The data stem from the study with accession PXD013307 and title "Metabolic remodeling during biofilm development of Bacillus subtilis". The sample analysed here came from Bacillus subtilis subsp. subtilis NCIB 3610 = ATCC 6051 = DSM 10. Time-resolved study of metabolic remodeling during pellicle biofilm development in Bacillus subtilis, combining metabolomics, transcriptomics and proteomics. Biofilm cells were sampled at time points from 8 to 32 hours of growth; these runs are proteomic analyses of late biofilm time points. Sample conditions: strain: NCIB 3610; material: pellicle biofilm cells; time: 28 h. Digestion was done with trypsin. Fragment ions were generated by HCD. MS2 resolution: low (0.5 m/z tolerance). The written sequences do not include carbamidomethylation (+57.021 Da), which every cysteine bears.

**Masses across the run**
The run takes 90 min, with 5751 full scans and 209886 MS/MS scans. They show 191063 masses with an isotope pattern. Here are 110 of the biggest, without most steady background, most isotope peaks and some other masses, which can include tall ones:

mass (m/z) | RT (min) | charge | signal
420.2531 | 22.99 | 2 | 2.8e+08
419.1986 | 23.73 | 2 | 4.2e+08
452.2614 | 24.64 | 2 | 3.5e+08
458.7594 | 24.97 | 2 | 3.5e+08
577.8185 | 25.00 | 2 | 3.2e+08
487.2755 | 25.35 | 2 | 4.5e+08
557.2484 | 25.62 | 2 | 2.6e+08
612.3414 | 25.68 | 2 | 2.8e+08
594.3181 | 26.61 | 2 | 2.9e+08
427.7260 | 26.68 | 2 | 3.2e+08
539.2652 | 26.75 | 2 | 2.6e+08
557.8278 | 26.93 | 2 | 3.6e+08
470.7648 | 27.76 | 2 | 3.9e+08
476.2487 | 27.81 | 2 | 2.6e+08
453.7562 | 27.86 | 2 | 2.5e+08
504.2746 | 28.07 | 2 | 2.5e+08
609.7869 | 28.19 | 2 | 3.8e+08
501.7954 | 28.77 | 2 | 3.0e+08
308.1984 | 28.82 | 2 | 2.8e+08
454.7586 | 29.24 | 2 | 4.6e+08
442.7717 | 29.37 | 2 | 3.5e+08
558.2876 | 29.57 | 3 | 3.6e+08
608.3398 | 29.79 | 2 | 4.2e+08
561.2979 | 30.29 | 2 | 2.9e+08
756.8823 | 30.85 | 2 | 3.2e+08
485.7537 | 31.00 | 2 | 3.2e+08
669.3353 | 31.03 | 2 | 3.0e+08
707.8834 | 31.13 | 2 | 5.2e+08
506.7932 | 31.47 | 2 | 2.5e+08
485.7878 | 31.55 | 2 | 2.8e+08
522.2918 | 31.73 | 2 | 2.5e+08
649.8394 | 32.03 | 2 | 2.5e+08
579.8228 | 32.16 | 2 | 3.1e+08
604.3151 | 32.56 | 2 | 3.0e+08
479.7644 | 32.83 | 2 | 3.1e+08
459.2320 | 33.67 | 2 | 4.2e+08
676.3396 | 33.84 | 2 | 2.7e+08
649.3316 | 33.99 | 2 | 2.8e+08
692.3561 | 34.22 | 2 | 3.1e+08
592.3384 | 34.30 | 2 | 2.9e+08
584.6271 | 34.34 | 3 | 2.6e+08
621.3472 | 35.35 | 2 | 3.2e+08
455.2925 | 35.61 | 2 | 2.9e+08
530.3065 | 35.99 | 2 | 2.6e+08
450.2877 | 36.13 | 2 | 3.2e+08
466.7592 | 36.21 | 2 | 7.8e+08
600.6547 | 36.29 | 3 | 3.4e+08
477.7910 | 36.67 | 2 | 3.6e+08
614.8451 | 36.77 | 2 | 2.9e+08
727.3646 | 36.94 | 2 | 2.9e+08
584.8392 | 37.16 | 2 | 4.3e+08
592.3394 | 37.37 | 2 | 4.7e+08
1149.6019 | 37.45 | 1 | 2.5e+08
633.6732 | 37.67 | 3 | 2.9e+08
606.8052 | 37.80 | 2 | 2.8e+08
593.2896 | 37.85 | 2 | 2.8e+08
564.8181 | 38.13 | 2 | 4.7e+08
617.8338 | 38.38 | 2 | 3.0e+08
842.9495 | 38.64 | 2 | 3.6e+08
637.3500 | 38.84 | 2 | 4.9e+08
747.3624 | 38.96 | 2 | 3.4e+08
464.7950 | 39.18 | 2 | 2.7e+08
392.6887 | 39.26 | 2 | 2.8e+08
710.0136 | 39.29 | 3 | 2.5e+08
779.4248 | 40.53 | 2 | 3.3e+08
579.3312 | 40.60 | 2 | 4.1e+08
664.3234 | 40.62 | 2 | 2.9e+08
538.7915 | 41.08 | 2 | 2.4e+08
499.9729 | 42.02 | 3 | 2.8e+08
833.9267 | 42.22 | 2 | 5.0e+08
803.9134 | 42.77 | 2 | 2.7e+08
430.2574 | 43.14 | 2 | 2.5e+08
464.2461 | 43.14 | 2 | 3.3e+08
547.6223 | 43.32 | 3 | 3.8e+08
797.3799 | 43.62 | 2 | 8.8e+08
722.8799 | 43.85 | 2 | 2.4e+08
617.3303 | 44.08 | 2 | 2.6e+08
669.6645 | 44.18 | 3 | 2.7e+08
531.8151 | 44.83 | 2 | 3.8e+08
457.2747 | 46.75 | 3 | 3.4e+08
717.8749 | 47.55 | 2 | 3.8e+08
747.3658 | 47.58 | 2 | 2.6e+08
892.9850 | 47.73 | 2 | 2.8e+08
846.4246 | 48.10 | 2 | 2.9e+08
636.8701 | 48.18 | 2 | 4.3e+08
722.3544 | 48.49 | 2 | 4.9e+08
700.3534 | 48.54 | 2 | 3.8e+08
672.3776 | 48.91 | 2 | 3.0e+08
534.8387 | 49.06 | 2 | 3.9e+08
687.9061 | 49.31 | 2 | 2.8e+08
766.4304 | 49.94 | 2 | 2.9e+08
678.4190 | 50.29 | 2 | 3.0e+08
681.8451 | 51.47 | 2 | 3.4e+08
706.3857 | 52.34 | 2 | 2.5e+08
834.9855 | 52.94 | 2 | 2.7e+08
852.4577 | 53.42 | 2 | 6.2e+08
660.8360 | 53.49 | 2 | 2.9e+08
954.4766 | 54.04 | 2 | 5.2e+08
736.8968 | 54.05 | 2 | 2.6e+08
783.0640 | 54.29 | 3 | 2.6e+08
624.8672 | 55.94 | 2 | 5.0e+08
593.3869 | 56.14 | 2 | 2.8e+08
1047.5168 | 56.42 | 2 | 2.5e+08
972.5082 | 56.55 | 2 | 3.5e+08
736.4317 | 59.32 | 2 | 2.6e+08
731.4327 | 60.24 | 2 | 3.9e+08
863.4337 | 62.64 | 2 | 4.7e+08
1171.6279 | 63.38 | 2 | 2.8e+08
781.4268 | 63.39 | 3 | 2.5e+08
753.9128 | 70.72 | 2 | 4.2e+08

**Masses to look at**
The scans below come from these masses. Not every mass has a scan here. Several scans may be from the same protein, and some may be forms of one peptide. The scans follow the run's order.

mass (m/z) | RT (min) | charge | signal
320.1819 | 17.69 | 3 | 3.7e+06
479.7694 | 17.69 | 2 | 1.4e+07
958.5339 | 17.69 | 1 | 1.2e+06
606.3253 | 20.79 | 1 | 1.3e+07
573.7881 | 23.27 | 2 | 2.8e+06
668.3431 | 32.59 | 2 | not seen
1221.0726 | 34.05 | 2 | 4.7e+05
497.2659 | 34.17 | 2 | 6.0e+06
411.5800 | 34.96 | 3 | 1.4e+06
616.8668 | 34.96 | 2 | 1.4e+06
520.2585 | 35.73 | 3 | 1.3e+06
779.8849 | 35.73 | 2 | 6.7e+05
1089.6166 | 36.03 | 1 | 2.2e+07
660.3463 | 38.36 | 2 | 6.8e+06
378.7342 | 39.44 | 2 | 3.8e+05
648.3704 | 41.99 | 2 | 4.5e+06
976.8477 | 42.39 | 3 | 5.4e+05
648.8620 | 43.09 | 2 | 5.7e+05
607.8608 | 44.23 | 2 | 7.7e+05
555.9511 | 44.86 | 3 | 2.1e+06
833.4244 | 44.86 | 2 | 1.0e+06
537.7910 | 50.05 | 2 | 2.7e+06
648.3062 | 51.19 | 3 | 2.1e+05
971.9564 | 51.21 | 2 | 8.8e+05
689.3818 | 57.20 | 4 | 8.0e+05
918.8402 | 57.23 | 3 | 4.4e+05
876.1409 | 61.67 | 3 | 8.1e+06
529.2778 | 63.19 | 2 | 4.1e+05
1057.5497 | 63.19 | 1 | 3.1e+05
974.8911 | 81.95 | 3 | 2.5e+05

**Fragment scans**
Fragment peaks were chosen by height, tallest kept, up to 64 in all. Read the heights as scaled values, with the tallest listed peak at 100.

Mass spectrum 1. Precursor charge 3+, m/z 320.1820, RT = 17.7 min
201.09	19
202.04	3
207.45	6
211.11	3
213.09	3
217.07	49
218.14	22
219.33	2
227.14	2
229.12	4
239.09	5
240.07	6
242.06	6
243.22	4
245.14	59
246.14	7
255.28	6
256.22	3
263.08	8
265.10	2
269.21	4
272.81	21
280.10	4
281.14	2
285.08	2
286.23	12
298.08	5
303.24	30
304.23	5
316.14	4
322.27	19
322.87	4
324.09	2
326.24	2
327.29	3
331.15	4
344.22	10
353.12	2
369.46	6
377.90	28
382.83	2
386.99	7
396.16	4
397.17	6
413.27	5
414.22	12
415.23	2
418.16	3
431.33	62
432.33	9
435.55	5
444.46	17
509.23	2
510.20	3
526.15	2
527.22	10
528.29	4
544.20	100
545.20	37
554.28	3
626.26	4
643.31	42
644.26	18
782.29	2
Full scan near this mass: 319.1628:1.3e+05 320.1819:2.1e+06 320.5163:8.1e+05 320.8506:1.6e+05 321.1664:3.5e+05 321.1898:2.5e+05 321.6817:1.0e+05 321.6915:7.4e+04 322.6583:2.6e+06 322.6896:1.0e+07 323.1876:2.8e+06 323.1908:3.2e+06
Candidates:
- ADEVLQKR, 0.99
Fragment matches: 272.81 y_4^2, 286.23 y_2-NH3, 303.24 y_2, 316.14 b_3, 322.27 y_5^2, 377.90 y_6-H2O^2, 414.22 y_3-NH3, 431.33 y_3, 432.33 y_3 isotope, 444.46 y_7^2, 527.22 y_4-NH3, 544.20 y_4, 545.20 y_4 isotope, 643.31 y_5, 644.26 y_5 isotope

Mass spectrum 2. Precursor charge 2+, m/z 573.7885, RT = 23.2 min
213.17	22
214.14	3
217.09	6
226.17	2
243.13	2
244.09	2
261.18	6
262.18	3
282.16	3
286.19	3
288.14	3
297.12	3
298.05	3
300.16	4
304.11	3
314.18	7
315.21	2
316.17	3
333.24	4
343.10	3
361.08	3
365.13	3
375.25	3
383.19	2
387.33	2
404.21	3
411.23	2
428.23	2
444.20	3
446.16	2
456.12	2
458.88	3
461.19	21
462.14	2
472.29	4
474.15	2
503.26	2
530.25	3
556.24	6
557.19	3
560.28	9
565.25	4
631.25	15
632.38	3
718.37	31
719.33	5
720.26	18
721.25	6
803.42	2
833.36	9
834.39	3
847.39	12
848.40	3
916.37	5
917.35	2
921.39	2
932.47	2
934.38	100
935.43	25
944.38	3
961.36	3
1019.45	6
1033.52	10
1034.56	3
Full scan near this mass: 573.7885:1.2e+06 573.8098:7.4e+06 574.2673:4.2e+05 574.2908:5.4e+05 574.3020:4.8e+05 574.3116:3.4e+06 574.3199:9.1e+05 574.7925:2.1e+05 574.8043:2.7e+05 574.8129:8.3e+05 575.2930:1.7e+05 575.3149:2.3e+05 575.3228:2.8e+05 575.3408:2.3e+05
Candidates:
- ANQLCGQLSR, 0.90
Fragment matches: 286.19 a_3, 297.12 b_3-NH3, 314.18 b_3, 375.25 y_3, 503.26 y_4, 560.28 y_5, 720.26 y_6, 721.25 y_6 isotope, 833.36 y_7, 834.39 y_7 isotope, 961.36 y_8

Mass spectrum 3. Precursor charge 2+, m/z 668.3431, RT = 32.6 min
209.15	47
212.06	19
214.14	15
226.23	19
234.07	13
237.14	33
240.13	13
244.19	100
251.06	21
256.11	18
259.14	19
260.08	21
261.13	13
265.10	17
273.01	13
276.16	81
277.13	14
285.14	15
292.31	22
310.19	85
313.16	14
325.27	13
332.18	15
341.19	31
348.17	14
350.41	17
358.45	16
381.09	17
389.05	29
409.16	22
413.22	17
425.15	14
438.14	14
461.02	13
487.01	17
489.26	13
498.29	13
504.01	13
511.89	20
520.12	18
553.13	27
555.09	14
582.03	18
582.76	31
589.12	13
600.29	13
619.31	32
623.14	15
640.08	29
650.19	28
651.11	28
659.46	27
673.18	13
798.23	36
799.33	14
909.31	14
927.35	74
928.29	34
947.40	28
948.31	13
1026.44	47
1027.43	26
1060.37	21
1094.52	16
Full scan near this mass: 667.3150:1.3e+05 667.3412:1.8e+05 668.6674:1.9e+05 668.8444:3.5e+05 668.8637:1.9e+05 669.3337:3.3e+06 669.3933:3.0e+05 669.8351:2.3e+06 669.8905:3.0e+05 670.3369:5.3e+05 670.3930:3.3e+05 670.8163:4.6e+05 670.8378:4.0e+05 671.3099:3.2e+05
Candidates:
- M(ox)QLMQVQNLSK, 0.95
Fragment matches: 234.07 y_2, 276.16 b_2, 389.05 b_3, 461.02 y_4, 520.12 b_4, 589.12 y_5, 659.46 parent-H2O^2, 947.40 y_8, 948.31 y_8 isotope, 1060.37 y_9

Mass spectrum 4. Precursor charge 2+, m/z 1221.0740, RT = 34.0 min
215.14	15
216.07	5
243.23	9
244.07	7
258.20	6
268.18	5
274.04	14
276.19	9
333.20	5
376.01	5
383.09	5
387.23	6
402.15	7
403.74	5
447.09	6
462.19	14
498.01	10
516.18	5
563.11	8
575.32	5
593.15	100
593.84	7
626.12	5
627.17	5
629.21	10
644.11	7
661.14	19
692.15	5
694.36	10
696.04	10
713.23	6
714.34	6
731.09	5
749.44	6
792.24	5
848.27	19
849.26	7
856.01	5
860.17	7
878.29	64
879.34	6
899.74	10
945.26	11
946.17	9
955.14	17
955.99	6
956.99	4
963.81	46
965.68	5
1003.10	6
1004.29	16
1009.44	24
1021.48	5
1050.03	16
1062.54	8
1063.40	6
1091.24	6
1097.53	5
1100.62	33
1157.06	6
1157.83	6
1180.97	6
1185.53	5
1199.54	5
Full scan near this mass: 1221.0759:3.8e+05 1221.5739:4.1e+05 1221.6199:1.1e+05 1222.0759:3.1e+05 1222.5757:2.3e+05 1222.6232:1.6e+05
Candidates:
- EITGDQSVN(deam)GITYVDRETGEEK, 0.90
Fragment matches: 215.14 a_2, 243.23 b_2, 258.20 y_2-H2O, 276.19 y_2, 383.09 b_4-H2O, 387.23 y_3-H2O, 462.19 y_4, 516.18 b_5, 563.11 y_5, 627.17 b_6-NH3, 644.11 b_6, 692.15 y_6, 713.23 b_7-H2O, 714.34 b_7-NH3, 848.27 y_7, 849.26 y_7 isotope, 856.01 y_15^2, 899.74 y_16^2, 945.26 b_9, 963.81 y_17^2, 1062.54 y_9, 1063.40 y_9 isotope, 1097.53 b_11-H2O, 1199.54 b_12-NH3

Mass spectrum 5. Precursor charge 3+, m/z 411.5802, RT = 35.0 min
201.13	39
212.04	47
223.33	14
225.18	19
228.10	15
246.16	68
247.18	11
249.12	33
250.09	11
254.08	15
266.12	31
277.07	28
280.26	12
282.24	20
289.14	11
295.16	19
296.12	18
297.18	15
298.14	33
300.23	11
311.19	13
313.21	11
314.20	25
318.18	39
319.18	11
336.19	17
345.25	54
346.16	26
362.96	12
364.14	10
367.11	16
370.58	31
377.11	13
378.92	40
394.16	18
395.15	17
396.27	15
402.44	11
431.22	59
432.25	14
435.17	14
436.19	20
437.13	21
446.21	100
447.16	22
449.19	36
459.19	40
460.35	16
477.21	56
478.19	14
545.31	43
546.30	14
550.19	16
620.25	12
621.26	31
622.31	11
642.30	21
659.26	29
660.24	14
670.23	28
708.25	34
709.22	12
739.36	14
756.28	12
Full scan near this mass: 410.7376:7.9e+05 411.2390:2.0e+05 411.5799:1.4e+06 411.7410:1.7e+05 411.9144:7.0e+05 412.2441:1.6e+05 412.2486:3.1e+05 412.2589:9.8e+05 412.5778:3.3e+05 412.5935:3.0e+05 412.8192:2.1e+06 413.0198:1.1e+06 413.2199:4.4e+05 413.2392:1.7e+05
Candidates:
- LYSLPNVTVVK, 0.99
Fragment matches: 228.10 y_2-H2O, 246.16 y_2, 249.12 a_2, 277.07 b_2, 336.19 a_3, 345.25 y_3, 378.92 y_7^2, 394.16 b_7^2, 435.17 y_8^2, 446.21 y_4, 447.16 y_4 isotope, 459.19 b_4-H2O, 460.35 b_4-H2O isotope, 477.21 b_4, 478.19 b_4 isotope, 545.31 y_5, 546.30 y_5 isotope

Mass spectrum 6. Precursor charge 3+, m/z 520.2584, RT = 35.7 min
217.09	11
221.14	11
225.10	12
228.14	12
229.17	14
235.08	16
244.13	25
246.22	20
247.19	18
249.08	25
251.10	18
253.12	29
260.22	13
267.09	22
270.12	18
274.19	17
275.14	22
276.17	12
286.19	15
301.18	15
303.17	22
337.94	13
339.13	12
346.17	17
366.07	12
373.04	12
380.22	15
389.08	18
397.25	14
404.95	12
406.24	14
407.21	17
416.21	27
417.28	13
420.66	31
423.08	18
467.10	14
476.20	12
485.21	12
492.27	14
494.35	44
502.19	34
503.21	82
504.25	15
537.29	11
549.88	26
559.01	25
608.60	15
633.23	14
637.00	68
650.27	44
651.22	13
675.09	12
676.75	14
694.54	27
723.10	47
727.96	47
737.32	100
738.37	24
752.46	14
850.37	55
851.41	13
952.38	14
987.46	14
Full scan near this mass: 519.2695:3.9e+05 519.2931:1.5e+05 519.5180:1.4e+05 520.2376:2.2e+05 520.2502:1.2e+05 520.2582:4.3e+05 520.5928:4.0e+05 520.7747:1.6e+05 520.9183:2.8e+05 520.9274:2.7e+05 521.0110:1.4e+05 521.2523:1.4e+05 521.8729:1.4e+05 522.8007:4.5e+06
Candidates:
- NGDGVEHLSFSIQR, 0.99
Fragment matches: 303.17 y_2, 416.21 y_3, 485.21 y_4-H2O or y_8-H2O^2, 494.35 y_8^2, 503.21 y_4, 504.25 y_4 isotope, 559.01 y_9^2, 633.23 y_5-NH3, 637.00 y_11^2, 650.27 y_5, 651.22 y_5 isotope, 694.54 y_12^2, 723.10 y_13^2, 737.32 y_6, 738.37 y_6 isotope, 850.37 y_7, 851.41 y_7 isotope, 987.46 y_8

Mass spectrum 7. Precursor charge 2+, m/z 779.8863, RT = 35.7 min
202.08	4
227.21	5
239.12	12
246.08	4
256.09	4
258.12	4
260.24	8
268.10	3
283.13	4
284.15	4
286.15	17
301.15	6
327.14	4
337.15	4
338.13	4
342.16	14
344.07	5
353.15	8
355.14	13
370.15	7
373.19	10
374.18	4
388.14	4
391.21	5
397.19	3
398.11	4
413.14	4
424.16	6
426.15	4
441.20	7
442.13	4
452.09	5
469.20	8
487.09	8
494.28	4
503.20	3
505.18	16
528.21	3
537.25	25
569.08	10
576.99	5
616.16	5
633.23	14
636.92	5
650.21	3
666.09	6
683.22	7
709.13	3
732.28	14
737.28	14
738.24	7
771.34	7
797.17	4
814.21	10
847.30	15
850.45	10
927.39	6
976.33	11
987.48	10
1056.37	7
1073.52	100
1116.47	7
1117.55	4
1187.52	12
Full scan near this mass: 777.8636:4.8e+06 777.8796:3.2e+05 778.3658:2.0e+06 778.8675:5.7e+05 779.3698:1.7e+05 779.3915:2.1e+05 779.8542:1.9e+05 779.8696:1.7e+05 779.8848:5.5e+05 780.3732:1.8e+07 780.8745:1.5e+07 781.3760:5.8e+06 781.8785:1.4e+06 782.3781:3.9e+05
Same neutral mass as scan 6, in a different charge state and at about the same time. Recurring here: that scan's y_4, y_5, y_6, y_7, y_8, y_8^2 and y_11^2.
Candidates:
- NGDGVEHLSFSIQR, 0.99
Fragment matches: 286.15 y_2-NH3, 327.14 b_4-NH3, 344.07 b_4, 355.14 b_7^2, 398.11 y_3-H2O, 426.15 b_5-NH3, 494.28 y_8^2, 503.20 y_4, 633.23 y_5-NH3, 636.92 y_11^2, 650.21 y_5, 709.13 b_7, 737.28 y_6, 738.24 y_6 isotope, 850.45 y_7, 987.48 y_8, 1056.37 b_10, 1116.47 y_9, 1117.55 y_9 isotope

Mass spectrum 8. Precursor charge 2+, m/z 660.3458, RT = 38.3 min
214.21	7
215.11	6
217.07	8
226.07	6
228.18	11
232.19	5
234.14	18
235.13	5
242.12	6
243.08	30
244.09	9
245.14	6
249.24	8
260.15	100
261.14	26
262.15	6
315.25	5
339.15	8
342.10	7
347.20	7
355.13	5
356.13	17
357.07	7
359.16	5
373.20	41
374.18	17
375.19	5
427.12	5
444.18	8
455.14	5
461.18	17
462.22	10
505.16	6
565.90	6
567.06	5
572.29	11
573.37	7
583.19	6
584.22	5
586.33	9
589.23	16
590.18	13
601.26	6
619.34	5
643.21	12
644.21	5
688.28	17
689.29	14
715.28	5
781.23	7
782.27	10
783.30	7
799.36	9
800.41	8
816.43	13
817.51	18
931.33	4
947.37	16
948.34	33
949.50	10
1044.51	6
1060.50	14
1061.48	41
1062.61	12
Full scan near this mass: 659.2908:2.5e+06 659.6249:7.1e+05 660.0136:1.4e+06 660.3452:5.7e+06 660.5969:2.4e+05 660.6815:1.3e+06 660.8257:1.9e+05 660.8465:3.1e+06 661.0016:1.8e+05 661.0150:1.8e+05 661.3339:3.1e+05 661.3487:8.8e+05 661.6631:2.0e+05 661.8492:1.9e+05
Against scan 3, this peptide measures about 15.99 Da lighter. Recurring here: that scan's y_2, y_4, y_5, y_8 and y_9. Moved by the same mass: that scan's b_2 to 260.15, b_3 to 373.20.
Candidates:
- MQLMQVQNLSK, 0.99
Fragment matches: 217.07 y_2-NH3, 234.14 y_2, 242.12 b_2-H2O, 243.08 b_2-NH3, 260.15 b_2, 347.20 y_3, 355.13 b_3-H2O, 356.13 b_3-NH3, 373.20 b_3, 444.18 y_4-NH3, 461.18 y_4, 572.29 y_5-NH3, 589.23 y_5, 688.28 y_6, 799.36 y_7-NH3, 816.43 y_7, 947.37 y_8, 1060.50 y_9

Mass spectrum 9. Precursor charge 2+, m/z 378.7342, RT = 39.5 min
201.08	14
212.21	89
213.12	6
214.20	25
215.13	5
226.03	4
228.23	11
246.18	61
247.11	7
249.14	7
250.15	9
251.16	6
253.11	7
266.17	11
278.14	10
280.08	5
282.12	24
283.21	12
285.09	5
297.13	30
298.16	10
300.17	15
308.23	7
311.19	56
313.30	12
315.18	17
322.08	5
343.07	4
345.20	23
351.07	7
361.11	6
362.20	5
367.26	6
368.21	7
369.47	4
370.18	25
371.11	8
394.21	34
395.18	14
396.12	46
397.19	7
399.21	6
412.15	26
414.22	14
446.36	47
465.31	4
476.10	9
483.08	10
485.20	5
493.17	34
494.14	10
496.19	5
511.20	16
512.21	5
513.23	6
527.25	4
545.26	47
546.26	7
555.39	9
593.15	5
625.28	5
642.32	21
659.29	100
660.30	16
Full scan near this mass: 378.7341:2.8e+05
Compared with scan 5, this peptide measures about 476.26 Da lighter. Recurring here: that scan's y_2, y_3, y_4 and y_5.
Candidates:
- PNVTVVK, 0.99
Fragment matches: 212.21 b_2, 246.18 y_2, 311.19 b_3, 345.20 y_3, 394.21 b_4-H2O, 412.15 b_4, 446.36 y_4, 493.17 b_5-H2O, 494.14 b_5-H2O isotope, 511.20 b_5, 512.21 b_5 isotope, 527.25 y_5-H2O, 545.26 y_5, 546.26 y_5 isotope, 642.32 y_6-NH3, 659.29 y_6, 660.30 y_6 isotope

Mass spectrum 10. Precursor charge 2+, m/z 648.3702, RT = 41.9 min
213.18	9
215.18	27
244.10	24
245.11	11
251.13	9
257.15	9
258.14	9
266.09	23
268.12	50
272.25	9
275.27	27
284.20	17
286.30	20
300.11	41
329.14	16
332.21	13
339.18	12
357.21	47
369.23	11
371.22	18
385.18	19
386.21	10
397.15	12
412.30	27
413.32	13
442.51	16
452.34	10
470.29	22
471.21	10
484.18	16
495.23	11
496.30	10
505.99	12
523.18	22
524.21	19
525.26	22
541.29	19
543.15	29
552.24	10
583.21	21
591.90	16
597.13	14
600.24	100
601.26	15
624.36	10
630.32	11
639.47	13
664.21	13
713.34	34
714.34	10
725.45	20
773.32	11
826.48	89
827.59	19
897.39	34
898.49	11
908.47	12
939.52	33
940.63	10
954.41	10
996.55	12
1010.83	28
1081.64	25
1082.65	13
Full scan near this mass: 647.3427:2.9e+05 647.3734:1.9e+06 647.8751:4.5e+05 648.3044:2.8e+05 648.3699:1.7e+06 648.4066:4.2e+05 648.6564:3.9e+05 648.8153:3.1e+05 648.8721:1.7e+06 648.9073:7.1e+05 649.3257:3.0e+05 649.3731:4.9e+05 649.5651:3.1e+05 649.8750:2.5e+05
Candidates:
- GEIVALLGPNGAGK, 0.99
Fragment matches: 257.15 y_3-H2O, 258.14 y_3-NH3, 272.25 a_3, 275.27 y_3, 300.11 b_3, 332.21 y_4, 357.21 y_8^2, 371.22 a_4, 452.34 b_5-H2O, 470.29 b_5, 471.21 b_5 isotope, 525.26 y_6-H2O, 543.15 y_6, 583.21 b_6, 600.24 y_7, 601.26 y_7 isotope, 639.47 parent-H2O^2, 713.34 y_8, 714.34 y_8 isotope, 826.48 y_9, 827.59 y_9 isotope, 897.39 y_10, 898.49 y_10 isotope, 996.55 y_11

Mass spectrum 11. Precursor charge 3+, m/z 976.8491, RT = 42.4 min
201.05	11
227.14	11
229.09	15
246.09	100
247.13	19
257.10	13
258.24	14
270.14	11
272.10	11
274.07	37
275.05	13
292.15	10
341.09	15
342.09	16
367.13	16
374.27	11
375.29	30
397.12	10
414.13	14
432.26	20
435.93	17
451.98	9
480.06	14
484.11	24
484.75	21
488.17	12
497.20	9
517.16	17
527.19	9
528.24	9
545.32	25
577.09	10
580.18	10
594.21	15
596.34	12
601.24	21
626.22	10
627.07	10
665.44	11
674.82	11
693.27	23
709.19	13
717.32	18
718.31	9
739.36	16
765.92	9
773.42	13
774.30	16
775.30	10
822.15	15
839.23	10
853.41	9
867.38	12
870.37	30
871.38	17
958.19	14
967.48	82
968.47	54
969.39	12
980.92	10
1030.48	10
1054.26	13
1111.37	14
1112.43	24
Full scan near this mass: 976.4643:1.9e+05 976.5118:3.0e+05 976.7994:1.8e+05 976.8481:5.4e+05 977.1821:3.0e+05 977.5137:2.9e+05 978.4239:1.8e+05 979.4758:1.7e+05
Candidates:
- CLTGLYKPDKGDILIEGSPPGDINVQK picked at isotope +1, 0.99
Fragment matches: 246.09 a_2, 274.07 b_2, 374.27 y_3, 375.29 b_3, 414.13 b_4-H2O, 432.26 b_4, 435.93 y_8^2, 488.17 y_4, 527.19 b_5-H2O, 545.32 b_5, 601.24 y_5, 674.82 b_12^2, 773.42 y_7, 853.41 y_8-NH3, 870.37 y_8, 871.38 y_8 isotope, 967.48 y_9, 968.47 y_9 isotope, 980.92 b_18^2, 1030.48 b_9-H2O, 1111.37 y_11

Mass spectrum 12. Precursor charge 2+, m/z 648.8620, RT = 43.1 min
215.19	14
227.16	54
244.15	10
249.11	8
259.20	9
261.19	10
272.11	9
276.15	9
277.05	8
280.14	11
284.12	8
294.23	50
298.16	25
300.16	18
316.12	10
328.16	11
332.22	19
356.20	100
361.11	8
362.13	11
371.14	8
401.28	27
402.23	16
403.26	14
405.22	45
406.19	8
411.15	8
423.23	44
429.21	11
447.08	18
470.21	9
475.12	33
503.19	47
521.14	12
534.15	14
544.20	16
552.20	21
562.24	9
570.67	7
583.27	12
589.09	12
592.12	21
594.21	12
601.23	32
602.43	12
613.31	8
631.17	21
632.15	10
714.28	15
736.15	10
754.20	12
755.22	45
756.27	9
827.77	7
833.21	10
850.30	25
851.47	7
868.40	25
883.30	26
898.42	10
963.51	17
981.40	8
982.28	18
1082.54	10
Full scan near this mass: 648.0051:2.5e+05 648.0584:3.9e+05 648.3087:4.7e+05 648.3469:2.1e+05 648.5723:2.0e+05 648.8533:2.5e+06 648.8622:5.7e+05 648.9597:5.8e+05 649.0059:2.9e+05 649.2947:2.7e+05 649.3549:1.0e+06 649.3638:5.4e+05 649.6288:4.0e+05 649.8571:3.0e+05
Against scan 10, the neutral mass is about 0.98 Da heavier. The peaks in common include that scan's b_3, b_5, b_6 and y_4.
Candidates:
- GEIVALLGPN(deam)GAGK, 0.60
Fragment matches: 272.11 a_3, 300.16 b_3, 332.22 y_4, 371.14 a_4, 429.21 y_5-H2O, 447.08 y_5, 470.21 b_5, 544.20 y_6, 583.27 b_6, 601.23 y_7, 714.28 y_8, 850.30 b_9, 851.47 b_9 isotope, 898.42 y_10

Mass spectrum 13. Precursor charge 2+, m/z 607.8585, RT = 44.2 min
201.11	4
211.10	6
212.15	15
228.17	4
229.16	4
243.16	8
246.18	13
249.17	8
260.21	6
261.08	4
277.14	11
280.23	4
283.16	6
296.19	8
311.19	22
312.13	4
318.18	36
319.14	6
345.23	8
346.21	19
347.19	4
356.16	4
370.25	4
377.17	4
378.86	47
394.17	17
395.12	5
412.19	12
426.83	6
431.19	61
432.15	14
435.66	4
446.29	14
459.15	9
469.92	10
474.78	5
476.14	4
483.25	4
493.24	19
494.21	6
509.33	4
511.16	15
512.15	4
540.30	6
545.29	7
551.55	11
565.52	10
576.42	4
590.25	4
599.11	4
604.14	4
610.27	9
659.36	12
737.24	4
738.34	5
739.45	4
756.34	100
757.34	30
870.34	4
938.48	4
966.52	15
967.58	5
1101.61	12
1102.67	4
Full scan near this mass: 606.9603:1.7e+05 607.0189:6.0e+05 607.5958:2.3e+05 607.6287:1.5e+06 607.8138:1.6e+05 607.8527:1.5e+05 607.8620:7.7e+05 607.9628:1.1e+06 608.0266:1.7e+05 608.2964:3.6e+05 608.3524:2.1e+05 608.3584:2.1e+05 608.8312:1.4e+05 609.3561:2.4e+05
Against scan 5, this peptide measures about 18.02 Da lighter. Shared peaks include scan 5's b_2, y_2, y_3, y_4, y_5 and y_7^2. Shifted by that mass: scan 5's b_4 to 459.15.
Candidates:
- LYS(-h2o)LPNVTVVK, 0.85
Fragment matches: 228.17 y_2-H2O, 229.16 y_2-NH3, 246.18 y_2, 249.17 a_2, 277.14 b_2, 318.18 a_3, 345.23 y_3, 346.21 b_3, 378.86 y_7^2, 431.19 a_4, 446.29 y_4, 459.15 b_4, 469.92 y_9^2, 545.29 y_5, 551.55 y_10^2, 659.36 y_6, 738.34 y_7-H2O, 756.34 y_7, 757.34 y_7 isotope, 870.34 b_8, 938.48 y_9, 1101.61 y_10, 1102.67 y_10 isotope

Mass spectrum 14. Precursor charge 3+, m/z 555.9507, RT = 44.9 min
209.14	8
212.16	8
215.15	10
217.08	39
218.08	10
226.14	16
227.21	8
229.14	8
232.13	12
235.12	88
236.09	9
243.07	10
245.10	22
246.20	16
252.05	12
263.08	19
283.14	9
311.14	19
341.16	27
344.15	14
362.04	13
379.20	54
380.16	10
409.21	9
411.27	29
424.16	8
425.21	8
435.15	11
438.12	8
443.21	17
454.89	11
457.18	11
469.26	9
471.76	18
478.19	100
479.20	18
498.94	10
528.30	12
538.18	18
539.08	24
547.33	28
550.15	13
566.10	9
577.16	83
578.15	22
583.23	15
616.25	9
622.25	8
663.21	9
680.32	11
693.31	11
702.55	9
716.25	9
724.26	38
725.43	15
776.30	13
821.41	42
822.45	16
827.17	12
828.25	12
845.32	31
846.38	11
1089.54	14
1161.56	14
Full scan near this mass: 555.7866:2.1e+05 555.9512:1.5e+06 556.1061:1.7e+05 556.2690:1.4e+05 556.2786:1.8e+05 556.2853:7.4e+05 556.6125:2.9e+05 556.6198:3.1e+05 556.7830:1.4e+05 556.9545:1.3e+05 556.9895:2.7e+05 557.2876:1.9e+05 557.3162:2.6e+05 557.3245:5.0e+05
Candidates:
- DFNKPNEPFVVFGR, 0.99
Fragment matches: 232.13 y_2, 235.12 a_2, 263.08 b_2, 379.20 y_3, 380.16 y_3 isotope, 411.27 y_7^2, 471.76 b_8^2, 478.19 y_4, 479.20 y_4 isotope, 550.15 parent-H2O^3, 577.16 y_5, 578.15 y_5 isotope, 702.55 y_12^2, 716.25 b_6, 724.26 y_6, 725.43 y_6 isotope, 821.41 y_7, 822.45 y_7 isotope, 845.32 b_7, 846.38 b_7 isotope, 1089.54 b_9, 1161.56 y_10

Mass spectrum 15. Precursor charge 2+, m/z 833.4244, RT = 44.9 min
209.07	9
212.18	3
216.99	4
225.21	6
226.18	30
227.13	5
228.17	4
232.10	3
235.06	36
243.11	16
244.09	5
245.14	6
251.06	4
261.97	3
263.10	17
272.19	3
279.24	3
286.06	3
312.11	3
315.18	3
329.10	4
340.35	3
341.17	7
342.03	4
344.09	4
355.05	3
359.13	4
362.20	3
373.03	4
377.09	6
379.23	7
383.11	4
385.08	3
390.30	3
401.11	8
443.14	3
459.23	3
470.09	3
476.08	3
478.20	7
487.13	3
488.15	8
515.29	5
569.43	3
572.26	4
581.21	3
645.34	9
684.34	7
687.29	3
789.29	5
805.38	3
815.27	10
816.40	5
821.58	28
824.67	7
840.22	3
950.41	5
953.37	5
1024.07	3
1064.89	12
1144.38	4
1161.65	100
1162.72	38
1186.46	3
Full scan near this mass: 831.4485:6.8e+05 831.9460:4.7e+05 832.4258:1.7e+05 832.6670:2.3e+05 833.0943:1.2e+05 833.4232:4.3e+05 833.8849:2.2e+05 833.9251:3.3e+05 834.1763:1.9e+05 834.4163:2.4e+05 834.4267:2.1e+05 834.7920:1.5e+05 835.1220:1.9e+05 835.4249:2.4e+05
Same neutral mass as scan 14, in a different charge state and at about the same time. The peaks in common include scan 14's b_2, y_2, y_3, y_4, y_7 and y_10.
Candidates:
- DFNKPNEPFVVFGR, 0.99
Fragment matches: 232.10 y_2, 235.06 a_2, 245.14 b_2-H2O, 263.10 b_2, 359.13 b_3-H2O, 362.20 y_3-NH3, 377.09 b_3, 379.23 y_3, 478.20 y_4, 487.13 b_4-H2O, 488.15 b_4-NH3, 645.34 y_11^2, 821.58 y_7, 950.41 y_8, 1064.89 y_9, 1161.65 y_10, 1162.72 y_10 isotope

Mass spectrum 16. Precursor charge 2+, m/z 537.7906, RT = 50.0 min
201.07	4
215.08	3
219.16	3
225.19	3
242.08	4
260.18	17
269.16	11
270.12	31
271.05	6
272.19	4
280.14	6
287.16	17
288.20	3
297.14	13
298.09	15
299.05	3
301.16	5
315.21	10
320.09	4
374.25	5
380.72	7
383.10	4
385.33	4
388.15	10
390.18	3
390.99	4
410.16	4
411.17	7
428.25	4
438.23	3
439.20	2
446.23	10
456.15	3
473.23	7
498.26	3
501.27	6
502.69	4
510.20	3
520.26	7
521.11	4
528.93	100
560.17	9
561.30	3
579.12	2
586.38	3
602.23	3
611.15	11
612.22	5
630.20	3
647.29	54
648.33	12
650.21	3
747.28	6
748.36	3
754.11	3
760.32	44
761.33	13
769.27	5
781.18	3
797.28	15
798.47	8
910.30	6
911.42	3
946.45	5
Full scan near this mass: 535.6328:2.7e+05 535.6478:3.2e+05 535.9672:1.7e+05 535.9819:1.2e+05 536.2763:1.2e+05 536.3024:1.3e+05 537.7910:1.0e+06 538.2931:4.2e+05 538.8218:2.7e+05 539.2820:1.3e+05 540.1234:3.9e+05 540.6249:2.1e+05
Candidates:
- QWLSNWLK, 0.99
Fragment matches: 260.18 y_2, 287.16 a_2, 297.14 b_2-H2O, 298.09 b_2-NH3, 315.21 b_2 or y_5-H2O^2, 380.72 y_6^2, 410.16 b_3-H2O, 411.17 b_3-NH3, 446.23 y_3, 498.26 b_4-NH3, 528.93 parent-H2O^2, 560.17 y_4, 561.30 y_4 isotope, 611.15 b_5-H2O, 647.29 y_5, 648.33 y_5 isotope, 760.32 y_6, 761.33 y_6 isotope, 797.28 b_6-H2O, 798.47 b_6-H2O isotope, 946.45 y_7

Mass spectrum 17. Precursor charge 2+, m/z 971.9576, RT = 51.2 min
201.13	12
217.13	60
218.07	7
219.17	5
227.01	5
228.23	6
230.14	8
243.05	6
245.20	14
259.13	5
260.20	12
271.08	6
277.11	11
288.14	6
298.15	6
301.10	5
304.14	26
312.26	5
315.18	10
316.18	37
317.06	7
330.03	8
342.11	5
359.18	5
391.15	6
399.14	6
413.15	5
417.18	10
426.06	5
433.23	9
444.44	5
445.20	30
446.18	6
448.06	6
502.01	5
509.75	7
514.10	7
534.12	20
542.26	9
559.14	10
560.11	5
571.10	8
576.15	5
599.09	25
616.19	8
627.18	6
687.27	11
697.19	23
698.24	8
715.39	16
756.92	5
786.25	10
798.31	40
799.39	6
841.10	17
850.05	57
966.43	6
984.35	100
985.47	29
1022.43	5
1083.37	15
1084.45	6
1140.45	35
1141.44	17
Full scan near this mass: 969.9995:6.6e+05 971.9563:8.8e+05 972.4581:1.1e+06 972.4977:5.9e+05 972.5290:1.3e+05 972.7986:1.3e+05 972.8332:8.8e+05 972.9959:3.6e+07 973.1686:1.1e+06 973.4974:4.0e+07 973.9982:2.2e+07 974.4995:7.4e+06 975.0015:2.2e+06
Candidates:
- MIPAFENGVWTYTEER, 0.99
Fragment matches: 217.13 a_2, 227.01 b_2-H2O, 245.20 b_2, 304.14 y_2, 342.11 b_3, 413.15 b_4, 433.23 y_3, 534.12 y_4, 542.26 b_5-H2O or y_8^2, 571.10 y_9^2, 697.19 y_5, 698.24 y_5 isotope, 786.25 b_7-NH3, 798.31 y_6, 799.39 y_6 isotope, 850.05 y_14^2, 966.43 y_7-H2O, 984.35 y_7, 985.47 y_7 isotope, 1083.37 y_8, 1084.45 y_8 isotope, 1140.45 y_9, 1141.44 y_9 isotope

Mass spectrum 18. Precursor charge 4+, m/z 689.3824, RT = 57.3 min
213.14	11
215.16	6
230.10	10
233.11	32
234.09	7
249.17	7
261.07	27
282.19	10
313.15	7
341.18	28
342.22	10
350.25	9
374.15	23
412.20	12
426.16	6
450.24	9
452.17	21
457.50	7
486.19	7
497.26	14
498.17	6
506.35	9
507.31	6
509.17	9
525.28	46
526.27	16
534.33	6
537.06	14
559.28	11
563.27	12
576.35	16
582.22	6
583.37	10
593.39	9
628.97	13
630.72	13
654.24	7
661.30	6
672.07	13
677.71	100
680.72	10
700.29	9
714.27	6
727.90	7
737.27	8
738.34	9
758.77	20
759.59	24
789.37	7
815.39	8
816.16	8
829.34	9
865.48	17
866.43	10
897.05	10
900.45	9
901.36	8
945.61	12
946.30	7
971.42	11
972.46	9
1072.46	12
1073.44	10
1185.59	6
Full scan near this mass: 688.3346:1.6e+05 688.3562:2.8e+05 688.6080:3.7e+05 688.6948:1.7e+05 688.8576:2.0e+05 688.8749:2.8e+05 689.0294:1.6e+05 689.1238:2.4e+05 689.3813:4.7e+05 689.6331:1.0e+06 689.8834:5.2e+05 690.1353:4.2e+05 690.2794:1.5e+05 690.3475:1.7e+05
Candidates:
- KVALIPDQPYLYPALTAAEHIQFR, 0.99
Fragment matches: 282.19 y_4^2 or b_3-NH3, 412.20 b_4, 450.24 y_3, 452.17 y_12^3, 486.19 y_8^2, 497.26 a_5, 506.35 y_13^3, 525.28 b_5, 526.27 b_5 isotope, 563.27 y_4, 593.39 y_10^2, 628.97 y_11^2, 630.72 y_16^3, 677.71 y_12^2, 700.29 y_5, 737.27 b_7, 758.77 y_13^2, 815.39 y_14^2, 829.34 y_6, 865.48 b_8, 866.43 b_8 isotope, 897.05 y_15^2, 900.45 y_7, 945.61 y_16^2, 971.42 y_8, 1072.46 y_9, 1073.44 y_9 isotope, 1185.59 y_10

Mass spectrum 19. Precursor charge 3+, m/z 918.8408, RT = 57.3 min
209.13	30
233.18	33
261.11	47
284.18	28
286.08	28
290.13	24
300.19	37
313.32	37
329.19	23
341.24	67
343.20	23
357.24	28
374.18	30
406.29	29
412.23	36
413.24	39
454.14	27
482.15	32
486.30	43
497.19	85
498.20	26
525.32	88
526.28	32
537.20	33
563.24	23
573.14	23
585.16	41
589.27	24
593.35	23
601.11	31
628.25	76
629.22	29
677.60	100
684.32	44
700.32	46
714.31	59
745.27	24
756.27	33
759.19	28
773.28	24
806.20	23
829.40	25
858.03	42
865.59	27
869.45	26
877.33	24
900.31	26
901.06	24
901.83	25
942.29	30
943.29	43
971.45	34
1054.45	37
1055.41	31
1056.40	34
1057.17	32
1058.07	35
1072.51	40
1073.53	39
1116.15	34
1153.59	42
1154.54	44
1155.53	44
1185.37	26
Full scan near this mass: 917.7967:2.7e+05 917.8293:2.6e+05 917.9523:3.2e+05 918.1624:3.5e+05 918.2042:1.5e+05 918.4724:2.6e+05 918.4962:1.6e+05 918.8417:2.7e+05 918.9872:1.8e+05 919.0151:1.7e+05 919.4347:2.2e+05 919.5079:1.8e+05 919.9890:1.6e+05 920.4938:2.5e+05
Same neutral mass as scan 18, at another charge and at about the same time. The peaks in common include that scan's y_6, y_7, y_8, y_9, y_10, y_10^2, y_12^2 and y_13^2.
Candidates:
- KVALIPDQPYLYPALTAAEHIQFR, 0.99
Fragment matches: 412.23 b_4, 525.32 b_5, 526.28 b_5 isotope, 563.24 y_4, 593.35 y_10^2, 677.60 y_12^2, 700.32 y_5, 759.19 y_13^2, 829.40 y_6, 865.59 b_8, 900.31 y_7, 971.45 y_8, 1072.51 y_9, 1153.59 b_21^2, 1185.37 y_10

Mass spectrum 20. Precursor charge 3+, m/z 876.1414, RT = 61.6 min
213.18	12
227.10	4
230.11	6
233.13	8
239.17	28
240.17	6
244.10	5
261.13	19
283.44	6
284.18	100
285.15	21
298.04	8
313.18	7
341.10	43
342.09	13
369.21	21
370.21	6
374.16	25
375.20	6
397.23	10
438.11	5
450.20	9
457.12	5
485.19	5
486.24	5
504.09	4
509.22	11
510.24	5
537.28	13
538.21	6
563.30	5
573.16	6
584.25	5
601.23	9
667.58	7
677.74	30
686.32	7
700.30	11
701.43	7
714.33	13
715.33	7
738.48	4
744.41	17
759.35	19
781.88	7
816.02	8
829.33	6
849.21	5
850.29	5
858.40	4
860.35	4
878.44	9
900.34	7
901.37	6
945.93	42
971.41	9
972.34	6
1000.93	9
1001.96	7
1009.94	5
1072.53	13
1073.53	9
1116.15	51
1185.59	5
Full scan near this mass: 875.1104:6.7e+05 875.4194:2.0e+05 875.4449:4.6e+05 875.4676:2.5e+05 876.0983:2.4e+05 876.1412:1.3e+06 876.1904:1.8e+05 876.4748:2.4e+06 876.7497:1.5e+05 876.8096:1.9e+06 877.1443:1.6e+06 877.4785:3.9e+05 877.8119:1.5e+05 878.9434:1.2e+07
Relative to scan 18, this peptide measures about 128.10 Da lighter. The peaks in common include that scan's y_5, y_6, y_7, y_8, y_9, y_10, y_12^2 and y_16^2. Shifted by that mass: scan 18's b_4 to 284.18 (b_3 here), b_5 to 397.23 (b_4 here).
Candidates:
- VALIPDQPYLYPALTAAEHIQFR, 0.98
Fragment matches: 284.18 b_3, 369.21 a_4 or b_7^2, 397.23 b_4, 450.20 y_3, 563.30 y_4, 677.74 y_12^2, 700.30 y_5, 701.43 y_5 isotope, 759.35 y_13^2, 829.33 y_6, 900.34 y_7, 945.93 y_16^2, 971.41 y_8, 972.34 y_8 isotope, 1000.93 y_17-NH3^2 or y_17-H2O^2, 1072.53 y_9, 1073.53 y_9 isotope, 1185.59 y_10

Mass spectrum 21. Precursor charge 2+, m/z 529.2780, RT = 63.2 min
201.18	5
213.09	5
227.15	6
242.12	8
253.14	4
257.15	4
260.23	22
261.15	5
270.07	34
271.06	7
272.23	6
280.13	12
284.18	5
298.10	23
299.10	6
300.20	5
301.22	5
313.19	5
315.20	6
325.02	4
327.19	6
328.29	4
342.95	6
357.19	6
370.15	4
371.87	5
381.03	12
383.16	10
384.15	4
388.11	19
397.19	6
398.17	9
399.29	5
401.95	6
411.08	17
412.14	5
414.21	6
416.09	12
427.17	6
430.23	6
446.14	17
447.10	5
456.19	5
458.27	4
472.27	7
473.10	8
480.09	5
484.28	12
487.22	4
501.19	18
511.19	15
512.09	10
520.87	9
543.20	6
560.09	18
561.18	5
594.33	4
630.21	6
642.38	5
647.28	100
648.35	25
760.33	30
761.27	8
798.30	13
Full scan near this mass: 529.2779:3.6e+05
Against scan 16, the neutral mass is about 17.03 Da lighter. Shared peaks include that scan's y_2, y_3, y_4, y_5 and y_6.
Candidates:
- (pyro)-QWLSNWLK, 0.99
Fragment matches: 242.12 y_2-H2O, 260.23 y_2, 270.07 a_2, 280.13 b_2-H2O, 298.10 b_2, 383.16 a_3, 411.08 b_3, 412.14 b_3 isotope, 446.14 y_3, 447.10 y_3 isotope, 480.09 b_4-H2O, 543.20 y_4-NH3, 560.09 y_4, 561.18 y_4 isotope, 630.21 y_5-NH3, 647.28 y_5, 648.35 y_5 isotope, 760.33 y_6, 761.27 y_6 isotope, 798.30 b_6

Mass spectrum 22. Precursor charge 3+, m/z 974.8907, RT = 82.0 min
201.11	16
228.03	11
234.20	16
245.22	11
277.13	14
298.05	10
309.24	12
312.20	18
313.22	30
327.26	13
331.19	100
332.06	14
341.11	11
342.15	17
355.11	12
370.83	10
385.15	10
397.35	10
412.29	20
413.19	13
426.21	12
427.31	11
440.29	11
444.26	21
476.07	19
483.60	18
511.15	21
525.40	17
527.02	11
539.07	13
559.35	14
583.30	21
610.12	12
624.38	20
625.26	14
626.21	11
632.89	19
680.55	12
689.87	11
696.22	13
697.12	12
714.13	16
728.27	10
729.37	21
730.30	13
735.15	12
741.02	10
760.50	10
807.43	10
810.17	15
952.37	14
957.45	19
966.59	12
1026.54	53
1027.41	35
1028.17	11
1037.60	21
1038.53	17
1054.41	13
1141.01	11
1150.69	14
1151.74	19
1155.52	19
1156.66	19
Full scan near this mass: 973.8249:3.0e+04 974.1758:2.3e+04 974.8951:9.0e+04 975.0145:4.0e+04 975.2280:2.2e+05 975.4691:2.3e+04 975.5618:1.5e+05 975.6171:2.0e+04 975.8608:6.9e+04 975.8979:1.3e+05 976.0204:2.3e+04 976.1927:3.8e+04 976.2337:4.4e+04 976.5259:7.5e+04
Candidates:
- VVLAGAIVQDALLYILDEPTVGLDIPSK, 0.99
Fragment matches: 234.20 y_2, 312.20 b_3, 331.19 y_3, 412.29 a_5, 426.21 y_4-H2O or b_9^2, 440.29 b_5, 444.26 y_4, 559.35 y_5, 624.38 b_7, 714.13 b_14^2, 729.37 y_7, 730.30 y_7 isotope, 966.59 b_10, 1026.54 y_10, 1027.41 y_10 isotope, 1037.60 b_11, 1038.53 b_11 isotope, 1150.69 b_12, 1155.52 y_11

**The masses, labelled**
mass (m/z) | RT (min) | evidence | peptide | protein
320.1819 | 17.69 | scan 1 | ADEVLQKR | ahpF
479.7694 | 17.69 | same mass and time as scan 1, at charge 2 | ADEVLQKR | ahpF
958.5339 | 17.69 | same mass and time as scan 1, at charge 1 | ADEVLQKR | ahpF
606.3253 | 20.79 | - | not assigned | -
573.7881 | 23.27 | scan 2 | ANQLCGQLSR | skfE
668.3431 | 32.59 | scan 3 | M(ox)QLMQVQNLSK | skfE
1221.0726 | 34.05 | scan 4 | EITGDQSVN(deam)GITYVDRETGEEK | ahpF
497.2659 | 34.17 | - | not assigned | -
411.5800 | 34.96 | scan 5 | LYSLPNVTVVK | ahpF
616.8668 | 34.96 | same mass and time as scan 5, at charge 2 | LYSLPNVTVVK | ahpF
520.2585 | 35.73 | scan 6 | NGDGVEHLSFSIQR | skfE
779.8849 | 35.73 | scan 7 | NGDGVEHLSFSIQR | skfE
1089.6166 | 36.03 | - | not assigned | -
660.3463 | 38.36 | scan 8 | MQLMQVQNLSK | skfE
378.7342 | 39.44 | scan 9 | PNVTVVK | ahpF
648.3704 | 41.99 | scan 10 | GEIVALLGPNGAGK | skfE
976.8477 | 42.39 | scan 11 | CLTGLYKPDKGDILIEGSPPGDINVQK picked at isotope +1 | skfE
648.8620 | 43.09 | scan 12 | GEIVALLGPN(deam)GAGK (uncertain) | skfE, if the peptide is right
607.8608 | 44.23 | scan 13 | LYS(-h2o)LPNVTVVK | ahpF
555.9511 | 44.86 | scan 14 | DFNKPNEPFVVFGR | satA
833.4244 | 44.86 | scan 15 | DFNKPNEPFVVFGR | satA
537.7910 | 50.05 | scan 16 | QWLSNWLK | skfE
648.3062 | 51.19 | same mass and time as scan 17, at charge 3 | MIPAFENGVWTYTEER | satA
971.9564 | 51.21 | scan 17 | MIPAFENGVWTYTEER | satA
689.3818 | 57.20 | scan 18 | KVALIPDQPYLYPALTAAEHIQFR | skfE
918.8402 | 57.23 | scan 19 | KVALIPDQPYLYPALTAAEHIQFR | skfE
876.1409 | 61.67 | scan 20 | VALIPDQPYLYPALTAAEHIQFR | skfE
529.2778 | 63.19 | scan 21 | (pyro)-QWLSNWLK | skfE
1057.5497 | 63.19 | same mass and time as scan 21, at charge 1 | (pyro)-QWLSNWLK | skfE
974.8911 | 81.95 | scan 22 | VVLAGAIVQDALLYILDEPTVGLDIPSK | skfE

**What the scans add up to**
- Scans 1, 4, 5, 9 and 13: 4 peptides of NADH dehydrogenase (ahpF, P42974). These scans cover residues 384-402 and 408-429 of its 509 residues.
- Scans 2, 3, 6, 7, 8, 10, 11, 16, 18, 19, 20, 21 and 22: 9 peptides of SkfA peptide export ATP-binding protein SkfE (skfE, O31427). These scans cover residues 1-11, 15-42, 48-98, 126-135 and 141-176 of its 239 residues. Scan 12 may belong here too.
- Scans 14, 15 and 17: 2 peptides of Streptothricin acetyltransferase A (satA, P37506). These scans cover residues 12-41 of its 173 residues.